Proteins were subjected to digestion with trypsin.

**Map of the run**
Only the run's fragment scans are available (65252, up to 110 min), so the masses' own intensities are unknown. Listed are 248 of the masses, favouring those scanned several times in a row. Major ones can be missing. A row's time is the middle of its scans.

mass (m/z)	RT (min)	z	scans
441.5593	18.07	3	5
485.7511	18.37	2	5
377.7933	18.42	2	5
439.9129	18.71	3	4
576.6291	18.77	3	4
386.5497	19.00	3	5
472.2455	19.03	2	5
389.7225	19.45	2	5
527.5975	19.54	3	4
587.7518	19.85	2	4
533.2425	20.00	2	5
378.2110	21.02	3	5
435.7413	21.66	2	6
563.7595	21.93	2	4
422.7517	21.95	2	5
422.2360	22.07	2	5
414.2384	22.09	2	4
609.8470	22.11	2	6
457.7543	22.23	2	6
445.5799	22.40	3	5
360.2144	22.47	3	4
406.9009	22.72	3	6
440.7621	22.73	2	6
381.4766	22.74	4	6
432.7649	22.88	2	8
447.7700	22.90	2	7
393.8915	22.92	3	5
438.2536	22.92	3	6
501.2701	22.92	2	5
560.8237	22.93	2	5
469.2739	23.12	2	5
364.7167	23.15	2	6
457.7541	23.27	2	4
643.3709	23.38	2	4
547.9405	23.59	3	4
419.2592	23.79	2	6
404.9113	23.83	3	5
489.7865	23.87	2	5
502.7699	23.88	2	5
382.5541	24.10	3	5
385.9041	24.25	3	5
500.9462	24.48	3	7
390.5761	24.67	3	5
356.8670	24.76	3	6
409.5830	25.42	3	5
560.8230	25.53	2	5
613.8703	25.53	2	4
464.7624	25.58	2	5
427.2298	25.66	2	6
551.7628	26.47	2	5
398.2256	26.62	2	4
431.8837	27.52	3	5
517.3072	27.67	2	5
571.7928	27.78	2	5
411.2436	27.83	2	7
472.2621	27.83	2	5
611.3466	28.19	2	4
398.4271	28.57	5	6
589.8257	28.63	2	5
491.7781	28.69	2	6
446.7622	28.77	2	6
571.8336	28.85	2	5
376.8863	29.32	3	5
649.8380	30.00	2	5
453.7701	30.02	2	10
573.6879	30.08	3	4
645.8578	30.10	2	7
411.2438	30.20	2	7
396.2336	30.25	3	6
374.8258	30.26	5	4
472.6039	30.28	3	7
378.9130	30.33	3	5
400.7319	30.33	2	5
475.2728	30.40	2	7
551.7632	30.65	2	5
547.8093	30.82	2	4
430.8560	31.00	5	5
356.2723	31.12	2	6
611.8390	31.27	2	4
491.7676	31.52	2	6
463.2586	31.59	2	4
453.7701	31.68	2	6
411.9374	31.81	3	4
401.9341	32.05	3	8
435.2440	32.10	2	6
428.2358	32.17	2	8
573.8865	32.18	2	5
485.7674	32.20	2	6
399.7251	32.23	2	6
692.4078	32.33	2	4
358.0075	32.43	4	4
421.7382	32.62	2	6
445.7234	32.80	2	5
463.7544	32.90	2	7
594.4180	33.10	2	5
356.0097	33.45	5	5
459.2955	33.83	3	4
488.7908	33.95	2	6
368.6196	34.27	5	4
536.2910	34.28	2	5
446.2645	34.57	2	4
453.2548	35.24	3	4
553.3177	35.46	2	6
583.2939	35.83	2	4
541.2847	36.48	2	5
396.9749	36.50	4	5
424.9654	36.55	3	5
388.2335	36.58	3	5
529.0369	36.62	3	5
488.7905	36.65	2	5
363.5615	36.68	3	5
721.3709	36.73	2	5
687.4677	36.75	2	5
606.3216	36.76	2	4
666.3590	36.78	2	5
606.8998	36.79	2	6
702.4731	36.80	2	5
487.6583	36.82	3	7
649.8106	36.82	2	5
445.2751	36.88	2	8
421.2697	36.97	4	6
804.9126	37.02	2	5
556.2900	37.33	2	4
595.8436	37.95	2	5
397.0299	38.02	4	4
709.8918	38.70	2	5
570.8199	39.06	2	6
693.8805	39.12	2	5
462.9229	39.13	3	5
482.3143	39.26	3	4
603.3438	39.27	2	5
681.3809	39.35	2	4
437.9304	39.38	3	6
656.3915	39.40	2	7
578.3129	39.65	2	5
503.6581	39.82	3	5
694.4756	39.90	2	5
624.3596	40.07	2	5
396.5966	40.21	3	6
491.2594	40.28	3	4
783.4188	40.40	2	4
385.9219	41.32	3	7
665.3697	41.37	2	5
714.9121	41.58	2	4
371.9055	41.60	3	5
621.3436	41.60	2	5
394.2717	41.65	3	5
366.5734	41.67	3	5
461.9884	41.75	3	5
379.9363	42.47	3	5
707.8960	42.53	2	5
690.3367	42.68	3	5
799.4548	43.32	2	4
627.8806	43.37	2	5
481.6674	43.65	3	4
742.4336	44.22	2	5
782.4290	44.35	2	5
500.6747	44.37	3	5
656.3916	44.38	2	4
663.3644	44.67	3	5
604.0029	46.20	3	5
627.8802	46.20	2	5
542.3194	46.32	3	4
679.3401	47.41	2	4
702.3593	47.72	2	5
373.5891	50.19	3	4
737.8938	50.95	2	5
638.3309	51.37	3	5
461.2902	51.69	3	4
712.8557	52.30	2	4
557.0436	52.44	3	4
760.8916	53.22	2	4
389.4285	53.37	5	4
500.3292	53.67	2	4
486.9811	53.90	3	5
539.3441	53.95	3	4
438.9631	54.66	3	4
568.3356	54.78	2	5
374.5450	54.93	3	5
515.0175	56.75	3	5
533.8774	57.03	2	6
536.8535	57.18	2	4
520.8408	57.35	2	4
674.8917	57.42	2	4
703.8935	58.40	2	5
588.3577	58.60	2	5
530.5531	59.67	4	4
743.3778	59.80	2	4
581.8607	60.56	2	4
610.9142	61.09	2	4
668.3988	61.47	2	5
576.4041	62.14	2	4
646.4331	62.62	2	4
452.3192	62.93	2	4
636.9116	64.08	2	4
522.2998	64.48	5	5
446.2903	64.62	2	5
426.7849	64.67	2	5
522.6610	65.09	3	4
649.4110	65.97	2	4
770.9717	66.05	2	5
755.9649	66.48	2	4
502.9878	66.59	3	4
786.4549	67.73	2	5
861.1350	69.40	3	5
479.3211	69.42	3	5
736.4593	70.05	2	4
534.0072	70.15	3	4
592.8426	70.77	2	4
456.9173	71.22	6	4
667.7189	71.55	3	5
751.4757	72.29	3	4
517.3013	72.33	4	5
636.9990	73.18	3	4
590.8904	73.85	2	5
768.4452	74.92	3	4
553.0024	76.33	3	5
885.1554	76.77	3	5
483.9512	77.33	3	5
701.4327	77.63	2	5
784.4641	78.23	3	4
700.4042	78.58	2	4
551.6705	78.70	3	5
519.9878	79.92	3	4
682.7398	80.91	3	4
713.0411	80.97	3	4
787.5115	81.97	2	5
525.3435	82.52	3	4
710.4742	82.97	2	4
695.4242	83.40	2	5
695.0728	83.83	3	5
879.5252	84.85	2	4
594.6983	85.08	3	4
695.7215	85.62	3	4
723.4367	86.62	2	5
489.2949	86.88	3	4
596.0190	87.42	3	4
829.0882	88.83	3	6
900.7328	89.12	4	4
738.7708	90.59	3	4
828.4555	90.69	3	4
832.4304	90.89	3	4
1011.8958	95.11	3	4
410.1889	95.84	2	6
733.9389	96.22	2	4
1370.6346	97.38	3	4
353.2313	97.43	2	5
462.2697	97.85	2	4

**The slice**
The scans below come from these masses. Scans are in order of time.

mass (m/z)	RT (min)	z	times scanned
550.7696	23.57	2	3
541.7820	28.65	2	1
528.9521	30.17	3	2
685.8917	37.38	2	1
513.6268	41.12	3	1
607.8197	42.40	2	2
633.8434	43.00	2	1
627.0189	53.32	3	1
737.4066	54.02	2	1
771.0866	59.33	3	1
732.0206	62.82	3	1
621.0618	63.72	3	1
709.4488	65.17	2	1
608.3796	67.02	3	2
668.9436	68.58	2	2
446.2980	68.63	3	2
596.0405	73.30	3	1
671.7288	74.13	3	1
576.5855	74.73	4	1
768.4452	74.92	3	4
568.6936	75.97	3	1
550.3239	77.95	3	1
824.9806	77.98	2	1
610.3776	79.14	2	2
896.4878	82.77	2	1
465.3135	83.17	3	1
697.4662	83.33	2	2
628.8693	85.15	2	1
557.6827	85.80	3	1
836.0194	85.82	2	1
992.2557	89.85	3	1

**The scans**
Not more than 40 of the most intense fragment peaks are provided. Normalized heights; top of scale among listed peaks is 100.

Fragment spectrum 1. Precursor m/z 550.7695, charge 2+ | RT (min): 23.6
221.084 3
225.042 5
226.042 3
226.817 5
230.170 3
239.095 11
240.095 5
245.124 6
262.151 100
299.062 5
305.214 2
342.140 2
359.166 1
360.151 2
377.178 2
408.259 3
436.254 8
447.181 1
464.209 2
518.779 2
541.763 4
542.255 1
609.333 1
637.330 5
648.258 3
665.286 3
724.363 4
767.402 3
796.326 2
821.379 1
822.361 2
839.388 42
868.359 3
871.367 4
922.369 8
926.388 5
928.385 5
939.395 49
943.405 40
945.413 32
Fragment annotation:
245.124 → y2-NH3
262.151 → y2
305.214 → cleaved tag
359.166 → y3-H2O
360.151 → y3-NH3
377.178 → y3
408.259 → a1
436.254 → b1
447.181 → y4-NH3
464.209 → y4
541.763 → p-H2O²⁺
542.255 → p-NH3²⁺
609.333 → a3
637.330 → b3
648.258 → y6-NH3
665.286 → y6
724.363 → b4
821.379 → b5-H2O
822.361 → b5-NH3
839.388 → b5
Candidate sequences:
#1 [+304.2071]-MNSSDSR (confidence 50%)

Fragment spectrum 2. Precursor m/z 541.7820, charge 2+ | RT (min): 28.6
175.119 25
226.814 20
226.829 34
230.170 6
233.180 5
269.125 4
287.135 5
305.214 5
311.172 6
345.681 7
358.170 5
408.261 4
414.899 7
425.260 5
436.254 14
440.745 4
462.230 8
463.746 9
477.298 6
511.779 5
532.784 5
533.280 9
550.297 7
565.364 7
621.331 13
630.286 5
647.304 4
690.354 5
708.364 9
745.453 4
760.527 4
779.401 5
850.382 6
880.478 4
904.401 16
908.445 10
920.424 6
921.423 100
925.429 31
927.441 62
Fragment annotation:
175.119 → y1
287.135 → y2-NH3
305.214 → cleaved tag
358.170 → y3-NH3
408.261 → a1
436.254 → b1
462.230 → y4
550.297 → b2
621.331 → b3
630.286 → y6-NH3
647.304 → y6
690.354 → b4-H2O
708.364 → b4
779.401 → b5
908.445 → b6
Candidate sequences:
#1 [+304.2071]-MNASAER (confidence 99%)

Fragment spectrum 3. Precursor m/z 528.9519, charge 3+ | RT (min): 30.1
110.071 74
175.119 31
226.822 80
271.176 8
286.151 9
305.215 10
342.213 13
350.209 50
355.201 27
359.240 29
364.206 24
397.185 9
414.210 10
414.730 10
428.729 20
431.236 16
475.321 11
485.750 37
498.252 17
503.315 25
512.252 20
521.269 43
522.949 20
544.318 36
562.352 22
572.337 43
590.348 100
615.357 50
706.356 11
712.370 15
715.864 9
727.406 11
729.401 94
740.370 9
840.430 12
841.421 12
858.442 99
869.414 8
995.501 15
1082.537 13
Fragment annotation:
110.071 → Imm-H
175.119 → y1
286.151 → y2-NH3
305.215 → cleaved tag
355.201 → b4-H2O²⁺
364.206 → b4²⁺
414.210 → y3-NH3
428.729 → b5²⁺
431.236 → y3
475.321 → a2
485.750 → b6²⁺
498.252 → y8²⁺
503.315 → b2
521.269 → b7²⁺
522.949 → p-H2O³⁺
544.318 → y4
562.352 → a3
572.337 → b3-H2O
590.348 → b3
615.357 → y5
712.370 → y6-NH3
727.406 → b4
729.401 → y6
840.430 → y7-H2O
841.421 → y7-NH3
858.442 → y7
995.501 → y8
1082.537 → y9
Candidate sequences:
#1 [+304.2071]-PTSHENALQQR (confidence 99%)

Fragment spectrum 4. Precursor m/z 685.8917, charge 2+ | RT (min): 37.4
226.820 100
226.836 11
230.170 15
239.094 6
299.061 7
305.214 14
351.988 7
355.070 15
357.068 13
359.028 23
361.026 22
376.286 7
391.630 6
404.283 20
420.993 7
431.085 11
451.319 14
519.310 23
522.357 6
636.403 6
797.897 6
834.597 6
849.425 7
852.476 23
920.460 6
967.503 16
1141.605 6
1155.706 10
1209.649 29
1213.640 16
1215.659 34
Fragment annotation: -
Candidate sequences: no confident match

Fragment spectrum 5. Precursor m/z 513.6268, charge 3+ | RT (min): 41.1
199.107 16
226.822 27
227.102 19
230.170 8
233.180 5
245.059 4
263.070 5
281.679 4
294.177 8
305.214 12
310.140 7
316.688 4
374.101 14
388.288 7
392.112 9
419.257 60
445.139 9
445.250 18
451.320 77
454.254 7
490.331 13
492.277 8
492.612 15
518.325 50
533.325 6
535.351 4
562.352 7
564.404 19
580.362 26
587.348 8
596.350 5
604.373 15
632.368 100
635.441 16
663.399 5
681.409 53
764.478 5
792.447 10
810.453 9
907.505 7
Fragment annotation:
199.107 → internal PE-CO
227.102 → internal PE
281.679 → y2-H2O²⁺
305.214 → cleaved tag
419.257 → b1
445.250 → y5-H2O²⁺
451.320 → y1
454.254 → y5²⁺
490.331 → a2
518.325 → b2
562.352 → y2-H2O
580.362 → y2
604.373 → a3
632.368 → b3
663.399 → y3-H2O
681.409 → y3
792.447 → y4-H2O
810.453 → y4
907.505 → y5
Candidate sequences:
#1 [+304.2071]-NVNPETEK[+304.2071] (confidence 99%)

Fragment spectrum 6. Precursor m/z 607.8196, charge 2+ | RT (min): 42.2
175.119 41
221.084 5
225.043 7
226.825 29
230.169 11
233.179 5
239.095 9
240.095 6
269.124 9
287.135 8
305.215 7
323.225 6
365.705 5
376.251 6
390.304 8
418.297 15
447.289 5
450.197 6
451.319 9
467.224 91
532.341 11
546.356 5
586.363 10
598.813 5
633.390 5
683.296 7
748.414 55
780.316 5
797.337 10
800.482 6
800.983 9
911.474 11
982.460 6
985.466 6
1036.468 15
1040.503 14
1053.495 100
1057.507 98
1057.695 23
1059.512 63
Fragment annotation:
175.119 → y1
287.135 → y2-NH3
305.215 → cleaved tag
390.304 → a1
418.297 → b1
450.197 → y3-NH3
467.224 → y3
532.341 → b2
598.813 → p-H2O²⁺
633.390 → b3
683.296 → y5
748.414 → b4
780.316 → y6-NH3
797.337 → y6
911.474 → b5
1040.503 → b6
Candidate sequences:
#1 [+304.2071]-LNTDYER (confidence 99%)

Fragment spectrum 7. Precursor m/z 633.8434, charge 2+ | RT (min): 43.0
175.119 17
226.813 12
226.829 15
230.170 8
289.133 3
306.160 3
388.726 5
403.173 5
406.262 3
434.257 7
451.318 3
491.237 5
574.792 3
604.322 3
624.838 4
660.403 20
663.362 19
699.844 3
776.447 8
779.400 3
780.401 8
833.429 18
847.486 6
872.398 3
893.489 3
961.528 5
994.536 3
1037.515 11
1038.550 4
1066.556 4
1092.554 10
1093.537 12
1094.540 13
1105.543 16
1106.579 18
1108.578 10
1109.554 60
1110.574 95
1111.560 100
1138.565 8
Fragment annotation:
175.119 → y1
289.133 → y2-NH3
306.160 → y2
403.173 → y3-NH3
406.262 → a1
434.257 → b1
491.237 → y4
604.322 → y5
624.838 → p-H2O²⁺
663.362 → b3
776.447 → b4
833.429 → y7
847.486 → b5
961.528 → b6
Candidate sequences:
#1 [+304.2071]-ETQIANMR (confidence 99%)
Further peaks fit a co-eluting peptide: [+304.2071]-TSDTALTVR, 2+, precursor 634.36. Ions: y6 660.403, b5 780.401, b6 893.489, b7 994.536

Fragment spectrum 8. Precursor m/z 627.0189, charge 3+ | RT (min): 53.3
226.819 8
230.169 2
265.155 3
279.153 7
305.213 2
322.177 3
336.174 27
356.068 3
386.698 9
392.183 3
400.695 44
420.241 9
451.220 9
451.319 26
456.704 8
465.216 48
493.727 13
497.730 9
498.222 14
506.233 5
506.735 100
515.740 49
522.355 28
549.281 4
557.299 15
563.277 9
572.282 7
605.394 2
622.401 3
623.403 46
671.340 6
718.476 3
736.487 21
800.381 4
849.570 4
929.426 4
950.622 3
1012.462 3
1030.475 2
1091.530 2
Fragment annotation:
279.153 → b2²⁺
305.213 → cleaved tag
336.174 → b3²⁺
392.183 → b4-NH3²⁺
400.695 → b4²⁺
420.241 → b1
451.319 → y1
456.704 → b5-NH3²⁺
465.216 → b5²⁺
506.735 → b6-H2O²⁺
515.740 → b6²⁺
522.355 → y2
557.299 → b2
563.277 → b7-H2O²⁺
572.282 → b7²⁺
605.394 → y3-H2O
623.403 → y3
671.340 → b3
718.476 → y4-H2O
736.487 → y4
800.381 → b4
849.570 → y5
929.426 → b5
950.622 → y6
1012.462 → b6-H2O
1030.475 → b6
Candidate sequences:
#1 [+304.2071]-DHNEETLLTAK[+304.2071] (confidence 99%)

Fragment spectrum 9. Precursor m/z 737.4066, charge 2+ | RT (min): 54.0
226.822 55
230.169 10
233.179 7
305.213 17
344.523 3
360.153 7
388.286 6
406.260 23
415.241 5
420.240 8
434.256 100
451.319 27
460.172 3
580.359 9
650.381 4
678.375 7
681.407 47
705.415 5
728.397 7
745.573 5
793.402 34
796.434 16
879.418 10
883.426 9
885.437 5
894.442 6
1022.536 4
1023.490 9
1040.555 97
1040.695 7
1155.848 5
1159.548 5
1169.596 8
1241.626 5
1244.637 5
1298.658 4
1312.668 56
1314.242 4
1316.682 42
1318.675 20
Fragment annotation:
305.213 → cleaved tag
360.153 → internal PFD
406.260 → a1
434.256 → b1
451.319 → y1
580.359 → y2
650.381 → a3
678.375 → b3
681.407 → y3
728.397 → p-H2O²⁺
793.402 → b4
796.434 → y4
894.442 → b5
1022.536 → y6-H2O
1023.490 → b6
1040.555 → y6
Candidate sequences:
#1 [+304.2071]-EPFDTEK[+304.2071] (confidence 95%)

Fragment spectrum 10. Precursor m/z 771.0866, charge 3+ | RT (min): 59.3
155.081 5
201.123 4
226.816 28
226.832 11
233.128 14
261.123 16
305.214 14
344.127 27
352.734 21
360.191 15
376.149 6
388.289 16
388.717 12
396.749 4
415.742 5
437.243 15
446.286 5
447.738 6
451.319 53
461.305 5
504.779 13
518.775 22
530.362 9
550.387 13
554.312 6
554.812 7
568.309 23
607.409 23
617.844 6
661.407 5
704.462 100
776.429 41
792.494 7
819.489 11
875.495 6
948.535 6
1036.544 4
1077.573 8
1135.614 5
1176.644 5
Fragment annotation:
155.081 → internal PG
233.128 → internal PY-CO
261.123 → internal PY
305.214 → cleaved tag
344.127 → internal PMD
352.734 → y4²⁺
360.191 → internal PYV
376.149 → internal DPY
388.717 → b4²⁺
437.243 → b5²⁺
451.319 → y1
518.775 → b6²⁺
530.362 → b2
550.387 → y2
568.309 → b7²⁺
607.409 → y3
617.844 → b8²⁺
661.407 → b3
704.462 → y4
776.429 → b4
819.489 → y5
948.535 → y6
1036.544 → b6
1077.573 → y7
1135.614 → b7
1176.644 → y8
Candidate sequences:
#1 K[+304.2071]PMDPYVVEEDPGVK[+304.2071] (confidence 80%)
#2 [+304.2071]-KPMDPYVVEEDPGVK[+304.2071] (confidence 15%)

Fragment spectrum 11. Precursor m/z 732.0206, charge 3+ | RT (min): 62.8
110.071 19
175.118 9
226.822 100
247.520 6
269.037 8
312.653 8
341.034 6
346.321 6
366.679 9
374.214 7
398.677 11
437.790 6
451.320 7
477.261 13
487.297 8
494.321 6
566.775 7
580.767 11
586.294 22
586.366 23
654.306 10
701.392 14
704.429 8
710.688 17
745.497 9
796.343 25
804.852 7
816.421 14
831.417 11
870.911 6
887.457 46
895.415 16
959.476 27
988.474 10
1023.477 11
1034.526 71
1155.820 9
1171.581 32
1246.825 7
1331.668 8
Fragment annotation:
110.071 → Imm-H
175.118 → y1
374.214 → y3
477.261 → b2
487.297 → y4
580.767 → b8²⁺
586.294 → y10²⁺
586.366 → y5
654.306 → b9²⁺
701.392 → y6
710.688 → p-CH4SO³⁺
796.343 → b5
804.852 → b12²⁺
816.421 → y7
831.417 → b6-CH4SO
887.457 → y8
895.415 → b6
959.476 → b7-CH4SO
1023.477 → b7
1034.526 → y9
1171.581 → y10
Candidate sequences:
#1 [+304.2071]-GDM[+15.9949]GDVQHFADDVIAQR (confidence 99%)

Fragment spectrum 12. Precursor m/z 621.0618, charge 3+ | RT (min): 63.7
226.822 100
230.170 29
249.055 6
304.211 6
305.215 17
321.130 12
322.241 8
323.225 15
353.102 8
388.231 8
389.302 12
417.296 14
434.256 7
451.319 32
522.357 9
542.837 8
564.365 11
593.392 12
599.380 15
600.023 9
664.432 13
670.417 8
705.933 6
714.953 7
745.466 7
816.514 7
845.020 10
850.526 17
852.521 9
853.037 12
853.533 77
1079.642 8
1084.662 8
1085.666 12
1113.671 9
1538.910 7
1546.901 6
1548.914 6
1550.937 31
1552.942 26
Fragment annotation:
305.215 → cleaved tag
434.256 → b1
451.319 → y1
522.357 → y2
542.837 → b4²⁺
593.392 → y3
599.380 → b5²⁺
664.432 → y4
670.417 → b7²⁺
705.933 → b8²⁺
1084.662 → b4
Candidate sequences:
#1 [+304.2071]-EAFK[+304.2071]LAAAK[+304.2071] (confidence 99%)

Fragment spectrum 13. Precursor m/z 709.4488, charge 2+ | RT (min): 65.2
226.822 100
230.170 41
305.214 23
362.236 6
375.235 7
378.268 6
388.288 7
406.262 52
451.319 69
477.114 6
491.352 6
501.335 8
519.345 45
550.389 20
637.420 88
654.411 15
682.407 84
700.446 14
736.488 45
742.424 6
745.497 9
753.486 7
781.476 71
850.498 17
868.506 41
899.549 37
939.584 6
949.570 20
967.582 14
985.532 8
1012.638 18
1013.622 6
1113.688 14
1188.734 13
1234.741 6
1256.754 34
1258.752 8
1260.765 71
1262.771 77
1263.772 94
Fragment annotation:
305.214 → cleaved tag
378.268 → a1
406.262 → b1
451.319 → y1
491.352 → a2
501.335 → b2-H2O
519.345 → b2
550.389 → y2
637.420 → y3
654.411 → a3
682.407 → b3
700.446 → p-H2O²⁺
736.488 → y4
753.486 → a4
781.476 → b4
850.498 → b5-H2O
868.506 → b5
899.549 → y5
939.584 → a6
949.570 → b6-H2O
967.582 → b6
1012.638 → y6
Candidate sequences:
#1 [+304.2071]-TLYVSVK[+304.2071] (confidence 99%)

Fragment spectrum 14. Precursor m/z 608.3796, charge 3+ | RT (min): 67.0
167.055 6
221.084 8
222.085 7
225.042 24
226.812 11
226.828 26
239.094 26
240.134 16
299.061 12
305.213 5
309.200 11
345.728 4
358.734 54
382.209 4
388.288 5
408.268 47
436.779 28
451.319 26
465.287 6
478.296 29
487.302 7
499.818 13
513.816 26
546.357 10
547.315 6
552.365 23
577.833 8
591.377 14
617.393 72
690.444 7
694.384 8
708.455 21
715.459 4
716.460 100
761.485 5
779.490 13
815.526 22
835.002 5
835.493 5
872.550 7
Fragment annotation:
305.213 → cleaved tag
345.728 → y4-H2O²⁺
451.319 → y1
546.357 → b3
552.365 → y2
591.377 → y3-H2O
617.393 → b4
690.444 → y4-H2O
708.455 → y4
716.460 → b5
761.485 → y5-H2O
779.490 → y5
815.526 → b6
872.550 → b7
Candidate sequences:
#1 [+304.2071]-VAAAVVGTAAVGTK[+304.2071] (confidence 99%)

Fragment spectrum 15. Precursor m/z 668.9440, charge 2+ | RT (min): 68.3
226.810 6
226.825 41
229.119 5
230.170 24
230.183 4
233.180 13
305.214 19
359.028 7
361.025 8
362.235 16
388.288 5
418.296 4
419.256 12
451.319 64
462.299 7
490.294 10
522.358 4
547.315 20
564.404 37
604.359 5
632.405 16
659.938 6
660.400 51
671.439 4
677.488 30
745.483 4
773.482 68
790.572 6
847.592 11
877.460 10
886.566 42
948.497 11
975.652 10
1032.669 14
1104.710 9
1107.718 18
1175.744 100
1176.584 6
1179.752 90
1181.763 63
Fragment annotation:
305.214 → cleaved tag
362.235 → b1
419.256 → b2
451.319 → y1
462.299 → a3
490.294 → b3
547.315 → b4
564.404 → y2
632.405 → a5
659.938 → p-H2O²⁺
660.400 → b5
677.488 → y3
745.483 → a6
773.482 → b6
790.572 → y4
847.592 → y5
886.566 → b7
975.652 → y7
Candidate sequences:
#1 [+304.2071]-GGAGLLLK[+304.2071] (confidence 99%)

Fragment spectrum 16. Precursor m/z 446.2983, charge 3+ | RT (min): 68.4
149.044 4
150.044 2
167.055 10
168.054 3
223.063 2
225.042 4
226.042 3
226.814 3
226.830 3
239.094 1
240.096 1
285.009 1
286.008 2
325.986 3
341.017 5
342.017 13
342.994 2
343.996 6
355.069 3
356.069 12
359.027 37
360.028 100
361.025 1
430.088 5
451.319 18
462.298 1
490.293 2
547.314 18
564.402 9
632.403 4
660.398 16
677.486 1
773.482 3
The same neutral mass as scan 15, in a different charge state and at about the same time. The peaks in common include that scan's b3, b4, b5, b6, y1, y2 and y3.
Fragment annotation:
451.319 → y1
462.298 → a3
490.293 → b3
547.314 → b4
564.402 → y2
632.403 → a5
660.398 → b5
677.486 → y3
773.482 → b6
Candidate sequences:
#1 [+304.2071]-GGAGLLLK[+304.2071] (confidence 99%)

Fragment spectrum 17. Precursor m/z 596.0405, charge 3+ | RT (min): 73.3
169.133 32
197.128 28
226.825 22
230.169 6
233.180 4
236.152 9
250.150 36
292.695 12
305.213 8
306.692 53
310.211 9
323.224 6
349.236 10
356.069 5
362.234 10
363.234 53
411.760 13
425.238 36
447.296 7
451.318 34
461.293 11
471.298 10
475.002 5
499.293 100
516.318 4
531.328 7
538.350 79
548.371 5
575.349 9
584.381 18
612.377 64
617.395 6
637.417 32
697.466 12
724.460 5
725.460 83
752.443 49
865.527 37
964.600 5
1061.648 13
Fragment annotation:
169.133 → internal PV-CO
197.128 → internal PV
250.150 → b2²⁺
305.213 → cleaved tag
306.692 → b3²⁺
310.211 → y3-H2O²⁺
362.234 → b1
363.234 → b4²⁺
411.760 → b5²⁺
425.238 → internal PVID
451.318 → y1
461.293 → b6²⁺
471.298 → a2
499.293 → b2
531.328 → y7²⁺
538.350 → y2
575.349 → b8²⁺
584.381 → a3
612.377 → b3
637.417 → y3
697.466 → a4
725.460 → b4
752.443 → y4
865.527 → y5
964.600 → y6
1061.648 → y7
Candidate sequences:
#1 [+304.2071]-GHLLPVIDVSK[+304.2071] (confidence 99%)

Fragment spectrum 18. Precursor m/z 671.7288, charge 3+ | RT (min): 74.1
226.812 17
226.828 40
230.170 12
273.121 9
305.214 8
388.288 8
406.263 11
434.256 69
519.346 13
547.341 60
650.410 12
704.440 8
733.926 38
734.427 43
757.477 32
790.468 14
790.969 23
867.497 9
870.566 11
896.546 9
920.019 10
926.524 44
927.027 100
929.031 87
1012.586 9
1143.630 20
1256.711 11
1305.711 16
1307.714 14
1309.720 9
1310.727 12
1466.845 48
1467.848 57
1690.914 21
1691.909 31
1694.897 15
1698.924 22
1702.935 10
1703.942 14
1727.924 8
Fragment annotation:
305.214 → cleaved tag
406.263 → a1
434.256 → b1
519.346 → a2
547.341 → b2
704.440 → y3-NH3
733.926 → y9²⁺
734.427 → y9²⁺ iso1
757.477 → b4
790.468 → y10²⁺
790.969 → y10²⁺ iso1
867.497 → y4-NH3
870.566 → b5
1012.586 → y5
1143.630 → y6
1256.711 → y7
1466.845 → y9
1467.848 → y9 iso1
Candidate sequences:
#1 [+304.2071]-EIPLIMQYNK[+304.2071]R (confidence 98%)

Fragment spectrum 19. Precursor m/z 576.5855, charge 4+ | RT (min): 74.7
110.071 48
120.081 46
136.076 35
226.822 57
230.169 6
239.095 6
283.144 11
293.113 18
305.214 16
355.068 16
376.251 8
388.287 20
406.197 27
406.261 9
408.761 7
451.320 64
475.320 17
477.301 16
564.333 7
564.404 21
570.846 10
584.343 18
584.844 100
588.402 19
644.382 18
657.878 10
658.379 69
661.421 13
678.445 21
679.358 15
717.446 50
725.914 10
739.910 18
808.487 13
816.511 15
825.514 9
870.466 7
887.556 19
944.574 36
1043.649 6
Fragment annotation:
120.081 → Imm-F
136.076 → Imm-Y
305.214 → cleaved tag
406.261 → b1
451.320 → y1
477.301 → b2
564.333 → b3
564.404 → y2
584.844 → b6²⁺
658.379 → b7²⁺
661.421 → y3-NH3
678.445 → y3
679.358 → b4
739.910 → b8²⁺
808.487 → y4-NH3
825.514 → y4
870.466 → b10²⁺
Candidate sequences:
#1 [+304.2071]-TASN[+0.9840]GK[+304.2071]FYFNLK[+304.2071] (confidence 99%)

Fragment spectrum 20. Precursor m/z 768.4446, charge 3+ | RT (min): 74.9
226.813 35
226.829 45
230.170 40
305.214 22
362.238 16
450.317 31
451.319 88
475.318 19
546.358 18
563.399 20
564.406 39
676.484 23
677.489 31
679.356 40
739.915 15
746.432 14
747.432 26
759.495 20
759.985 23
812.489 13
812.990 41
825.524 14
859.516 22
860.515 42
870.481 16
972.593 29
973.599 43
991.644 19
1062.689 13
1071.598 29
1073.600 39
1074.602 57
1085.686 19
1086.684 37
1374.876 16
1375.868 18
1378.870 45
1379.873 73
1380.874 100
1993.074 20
Same neutral mass as scan 19, in a different charge state and at about the same time. The peaks in common include scan 19's b4, b8²⁺, b10²⁺, y1, y2 and y4.
Fragment annotation:
305.214 → cleaved tag
451.319 → y1
564.406 → y2
679.356 → b4
739.915 → b8²⁺
812.990 → y8²⁺
825.524 → y4
870.481 → b10²⁺
Candidate sequences:
#1 [+304.2071]-TASN[+0.9840]GK[+304.2071]FYFNLK[+304.2071] (confidence 50%)

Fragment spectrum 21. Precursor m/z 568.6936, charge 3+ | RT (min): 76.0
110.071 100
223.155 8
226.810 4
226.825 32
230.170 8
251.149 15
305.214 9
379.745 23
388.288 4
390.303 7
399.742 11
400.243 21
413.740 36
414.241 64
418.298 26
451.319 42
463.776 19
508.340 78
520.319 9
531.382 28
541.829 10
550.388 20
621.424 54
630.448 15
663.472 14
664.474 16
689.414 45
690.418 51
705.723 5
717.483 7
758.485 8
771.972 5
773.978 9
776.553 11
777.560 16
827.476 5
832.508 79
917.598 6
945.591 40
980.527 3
Fragment annotation:
110.071 → Imm-H
223.155 → internal LH-CO
251.149 → internal LH
305.214 → cleaved tag
379.745 → y4²⁺
390.303 → a1
418.298 → b1
451.319 → y1
508.340 → y2
531.382 → b2
541.829 → b7²⁺
621.424 → y3
630.448 → b3
717.483 → b4
758.485 → y4
832.508 → b5
917.598 → a6
945.591 → b6
Candidate sequences:
#1 [+304.2071]-IIVSDLHLGK[+304.2071] isolated at M+1 (confidence 99%)

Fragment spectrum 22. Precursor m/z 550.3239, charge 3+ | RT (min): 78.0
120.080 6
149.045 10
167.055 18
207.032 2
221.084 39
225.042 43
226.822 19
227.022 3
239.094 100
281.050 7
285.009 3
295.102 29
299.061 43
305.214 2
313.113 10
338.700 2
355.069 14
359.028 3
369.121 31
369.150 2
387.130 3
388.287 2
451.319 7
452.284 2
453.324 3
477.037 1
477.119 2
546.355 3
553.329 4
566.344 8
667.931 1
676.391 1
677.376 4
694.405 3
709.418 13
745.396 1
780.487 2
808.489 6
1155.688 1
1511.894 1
Fragment annotation:
120.080 → Imm-F
305.214 → cleaved tag
338.700 → y3-H2O²⁺
451.319 → y1
452.284 → b1
553.329 → b2
566.344 → y2
676.391 → y3-H2O
677.376 → y3-NH3
694.405 → y3
709.418 → b4
780.487 → a5
808.489 → b5
Candidate sequences:
#1 [+304.2071]-FTVGVFQDK[+304.2071] (confidence 90%)

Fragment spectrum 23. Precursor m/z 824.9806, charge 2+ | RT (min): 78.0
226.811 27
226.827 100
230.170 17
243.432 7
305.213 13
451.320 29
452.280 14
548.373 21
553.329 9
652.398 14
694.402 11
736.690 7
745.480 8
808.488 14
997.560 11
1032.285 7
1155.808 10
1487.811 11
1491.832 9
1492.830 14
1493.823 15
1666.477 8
Same neutral mass as scan 22, at another charge and at about the same time. Recurring here: that scan's b1, b2, b5, y1 and y3.
Fragment annotation:
305.213 → cleaved tag
451.320 → y1
452.280 → b1
553.329 → b2
652.398 → b3
694.402 → y3
808.488 → b5
997.560 → y6
Candidate sequences:
#1 [+304.2071]-FTVGVFQDK[+304.2071] (confidence 99%)

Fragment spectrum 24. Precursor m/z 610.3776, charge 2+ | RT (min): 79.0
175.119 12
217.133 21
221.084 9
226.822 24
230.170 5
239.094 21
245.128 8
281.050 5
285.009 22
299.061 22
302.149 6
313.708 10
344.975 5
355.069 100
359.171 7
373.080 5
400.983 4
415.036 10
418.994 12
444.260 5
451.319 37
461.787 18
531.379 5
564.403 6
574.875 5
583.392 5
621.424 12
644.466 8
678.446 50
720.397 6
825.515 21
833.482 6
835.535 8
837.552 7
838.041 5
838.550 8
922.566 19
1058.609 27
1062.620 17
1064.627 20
Fragment annotation: -
Candidate sequences: not identified

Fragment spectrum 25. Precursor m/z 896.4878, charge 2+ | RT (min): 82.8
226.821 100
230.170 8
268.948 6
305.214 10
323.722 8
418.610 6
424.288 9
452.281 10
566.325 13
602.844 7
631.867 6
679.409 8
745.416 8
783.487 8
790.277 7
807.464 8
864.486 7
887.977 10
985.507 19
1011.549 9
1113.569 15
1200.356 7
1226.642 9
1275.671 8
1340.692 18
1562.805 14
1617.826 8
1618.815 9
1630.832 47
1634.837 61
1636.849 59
Fragment annotation:
305.214 → cleaved tag
424.288 → a1
452.281 → b1
566.325 → b2
679.409 → b3
807.464 → b4
864.486 → b5
887.977 → p-NH3²⁺
985.507 → y8
1011.549 → b6
1113.569 → y9
1226.642 → y10
1275.671 → b8
1340.692 → y11
Candidate sequences:
#1 [+304.2071]-FNIQGFYTQTLR (confidence 99%)

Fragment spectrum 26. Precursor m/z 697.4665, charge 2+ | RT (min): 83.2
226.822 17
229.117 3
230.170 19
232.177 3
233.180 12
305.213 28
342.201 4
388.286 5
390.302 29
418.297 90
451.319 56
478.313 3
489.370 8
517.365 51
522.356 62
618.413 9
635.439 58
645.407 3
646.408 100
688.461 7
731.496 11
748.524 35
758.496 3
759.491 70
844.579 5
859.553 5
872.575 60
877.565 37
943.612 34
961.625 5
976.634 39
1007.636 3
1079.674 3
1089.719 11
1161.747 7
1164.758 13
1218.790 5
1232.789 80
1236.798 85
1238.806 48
Fragment annotation:
229.117 → internal VE
305.213 → cleaved tag
342.201 → internal VEI
390.302 → a1
418.297 → b1
451.319 → y1
489.370 → a2
517.365 → b2
522.356 → y2
618.413 → a3
635.439 → y3
646.408 → b3
688.461 → p-H2O²⁺
731.496 → y4-NH3
748.524 → y4
759.491 → b4
844.579 → a5
859.553 → y5-H2O
872.575 → b5
877.565 → y5
943.612 → b6
976.634 → y6
Candidate sequences:
#1 [+304.2071]-LVEILAK[+304.2071] (confidence 95%)

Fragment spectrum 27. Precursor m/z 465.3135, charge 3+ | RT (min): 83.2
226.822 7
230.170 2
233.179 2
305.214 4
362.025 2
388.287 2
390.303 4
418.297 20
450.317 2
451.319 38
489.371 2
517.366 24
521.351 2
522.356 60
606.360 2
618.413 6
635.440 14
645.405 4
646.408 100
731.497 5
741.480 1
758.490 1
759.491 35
Same neutral mass as scan 26, at another charge and at about the same time. Recurring here: scan 26's b1, b2, b3, b4, y1, y2 and y3.
Fragment annotation:
305.214 → cleaved tag
390.303 → a1
418.297 → b1
451.319 → y1
489.371 → a2
517.366 → b2
522.356 → y2
618.413 → a3
635.440 → y3
646.408 → b3
731.497 → y4-NH3
741.480 → b4-H2O
759.491 → b4
Candidate sequences:
#1 [+304.2071]-LVEILAK[+304.2071] (confidence 95%)

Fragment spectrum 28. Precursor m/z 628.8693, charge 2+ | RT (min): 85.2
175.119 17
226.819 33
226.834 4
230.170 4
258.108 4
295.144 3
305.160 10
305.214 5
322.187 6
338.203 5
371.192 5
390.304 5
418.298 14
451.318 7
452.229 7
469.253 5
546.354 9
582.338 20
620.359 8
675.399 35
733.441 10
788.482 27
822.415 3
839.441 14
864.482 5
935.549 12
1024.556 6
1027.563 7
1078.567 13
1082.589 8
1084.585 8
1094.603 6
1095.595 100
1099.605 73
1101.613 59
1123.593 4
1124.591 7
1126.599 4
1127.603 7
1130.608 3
Fragment annotation:
175.119 → y1
305.160 → y2-NH3
305.214 → cleaved tag
322.187 → y2
371.192 → internal QEL
390.304 → a1
418.298 → b1
452.229 → y3-NH3
469.253 → y3
546.354 → b2
582.338 → y4
620.359 → p-NH3²⁺
675.399 → b3
788.482 → b4
822.415 → y6-NH3
839.441 → y6
935.549 → b5
Candidate sequences:
#1 [+304.2071]-IQELFFR (confidence 99%)

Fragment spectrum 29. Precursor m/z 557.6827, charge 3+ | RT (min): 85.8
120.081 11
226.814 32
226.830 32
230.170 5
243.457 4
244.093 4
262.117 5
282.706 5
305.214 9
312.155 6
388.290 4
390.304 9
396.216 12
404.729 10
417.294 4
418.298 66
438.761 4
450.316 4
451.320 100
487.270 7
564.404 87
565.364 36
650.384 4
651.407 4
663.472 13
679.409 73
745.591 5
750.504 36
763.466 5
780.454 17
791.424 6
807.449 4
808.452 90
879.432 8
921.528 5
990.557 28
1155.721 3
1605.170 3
Fragment annotation:
120.081 → Imm-F
244.093 → internal NE
262.117 → internal FN
282.706 → y2²⁺
305.214 → cleaved tag
390.304 → a1
418.298 → b1
451.320 → y1
564.404 → y2
565.364 → b2
663.472 → y3
679.409 → b3
750.504 → y4
780.454 → a4
791.424 → b4-NH3
808.452 → b4
921.528 → b5
990.557 → b6-H2O
Candidate sequences:
#1 [+304.2071]-IFNEISVIK[+304.2071] (confidence 99%)

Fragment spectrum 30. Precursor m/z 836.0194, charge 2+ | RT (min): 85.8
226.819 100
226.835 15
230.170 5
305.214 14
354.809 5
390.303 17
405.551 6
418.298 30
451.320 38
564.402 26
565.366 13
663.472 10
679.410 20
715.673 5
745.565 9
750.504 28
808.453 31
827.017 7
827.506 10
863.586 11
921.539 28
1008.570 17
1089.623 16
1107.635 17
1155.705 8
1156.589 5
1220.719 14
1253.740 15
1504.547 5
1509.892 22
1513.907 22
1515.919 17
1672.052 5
The same neutral mass as scan 29, at another charge and at about the same time. The peaks in common include that scan's b2, b3, b4, b5, y1, y2, y3 and y4.
Fragment annotation:
305.214 → cleaved tag
390.303 → a1
418.298 → b1
451.320 → y1
564.402 → y2
565.366 → b2
663.472 → y3
679.410 → b3
750.504 → y4
808.453 → b4
827.017 → p-H2O²⁺
827.506 → p-NH3²⁺
863.586 → y5
921.539 → b5
1008.570 → b6
1089.623 → b7-H2O
1107.635 → b7
1220.719 → b8
1253.740 → y8
Candidate sequences:
#1 [+304.2071]-IFNEISVIK[+304.2071] (confidence 99%)

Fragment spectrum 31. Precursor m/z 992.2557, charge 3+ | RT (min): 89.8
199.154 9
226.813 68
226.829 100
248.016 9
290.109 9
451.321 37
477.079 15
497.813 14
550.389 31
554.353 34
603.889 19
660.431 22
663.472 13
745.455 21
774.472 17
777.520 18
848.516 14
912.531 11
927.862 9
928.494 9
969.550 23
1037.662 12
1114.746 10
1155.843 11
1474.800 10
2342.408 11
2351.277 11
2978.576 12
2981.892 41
Fragment annotation:
451.321 → y1
497.813 → b3²⁺
550.389 → y2
554.353 → b4²⁺
603.889 → b5²⁺
660.431 → b6²⁺
663.472 → y3
774.472 → b8²⁺
777.520 → y4
969.550 → b12²⁺
1037.662 → y6
Candidate sequences:
#1 [+304.2071]-K[+304.2071]QEIVLNNFGADFLNIVK[+304.2071] (confidence 99%)

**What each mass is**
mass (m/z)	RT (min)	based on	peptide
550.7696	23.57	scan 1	[+304.2071]-MNSSDSR (uncertain)
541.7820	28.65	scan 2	[+304.2071]-MNASAER
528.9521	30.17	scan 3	[+304.2071]-PTSHENALQQR
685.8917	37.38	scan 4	no label
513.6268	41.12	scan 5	[+304.2071]-NVNPETEK[+304.2071]
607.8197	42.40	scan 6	[+304.2071]-LNTDYER
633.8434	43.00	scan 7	[+304.2071]-ETQIANMR
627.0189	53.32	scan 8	[+304.2071]-DHNEETLLTAK[+304.2071]
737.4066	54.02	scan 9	[+304.2071]-EPFDTEK[+304.2071]
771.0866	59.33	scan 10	K[+304.2071]PMDPYVVEEDPGVK[+304.2071] (site uncertain)
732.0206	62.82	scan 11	[+304.2071]-GDM[+15.9949]GDVQHFADDVIAQR
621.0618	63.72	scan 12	[+304.2071]-EAFK[+304.2071]LAAAK[+304.2071]
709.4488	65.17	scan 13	[+304.2071]-TLYVSVK[+304.2071]
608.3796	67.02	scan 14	[+304.2071]-VAAAVVGTAAVGTK[+304.2071]
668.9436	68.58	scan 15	[+304.2071]-GGAGLLLK[+304.2071]
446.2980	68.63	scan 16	[+304.2071]-GGAGLLLK[+304.2071]
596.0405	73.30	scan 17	[+304.2071]-GHLLPVIDVSK[+304.2071]
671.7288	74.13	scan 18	[+304.2071]-EIPLIMQYNK[+304.2071]R
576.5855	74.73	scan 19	[+304.2071]-TASN[+0.9840]GK[+304.2071]FYFNLK[+304.2071]
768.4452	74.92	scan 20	[+304.2071]-TASN[+0.9840]GK[+304.2071]FYFNLK[+304.2071] (uncertain)
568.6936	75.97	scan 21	[+304.2071]-IIVSDLHLGK[+304.2071] isolated at M+1
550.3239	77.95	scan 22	[+304.2071]-FTVGVFQDK[+304.2071]
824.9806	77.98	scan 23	[+304.2071]-FTVGVFQDK[+304.2071]
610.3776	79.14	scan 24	no label
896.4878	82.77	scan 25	[+304.2071]-FNIQGFYTQTLR
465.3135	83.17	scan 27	[+304.2071]-LVEILAK[+304.2071]
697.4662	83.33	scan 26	[+304.2071]-LVEILAK[+304.2071]
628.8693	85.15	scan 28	[+304.2071]-IQELFFR
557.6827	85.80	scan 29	[+304.2071]-IFNEISVIK[+304.2071]
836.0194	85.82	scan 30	[+304.2071]-IFNEISVIK[+304.2071]
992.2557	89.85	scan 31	[+304.2071]-K[+304.2071]QEIVLNNFGADFLNIVK[+304.2071]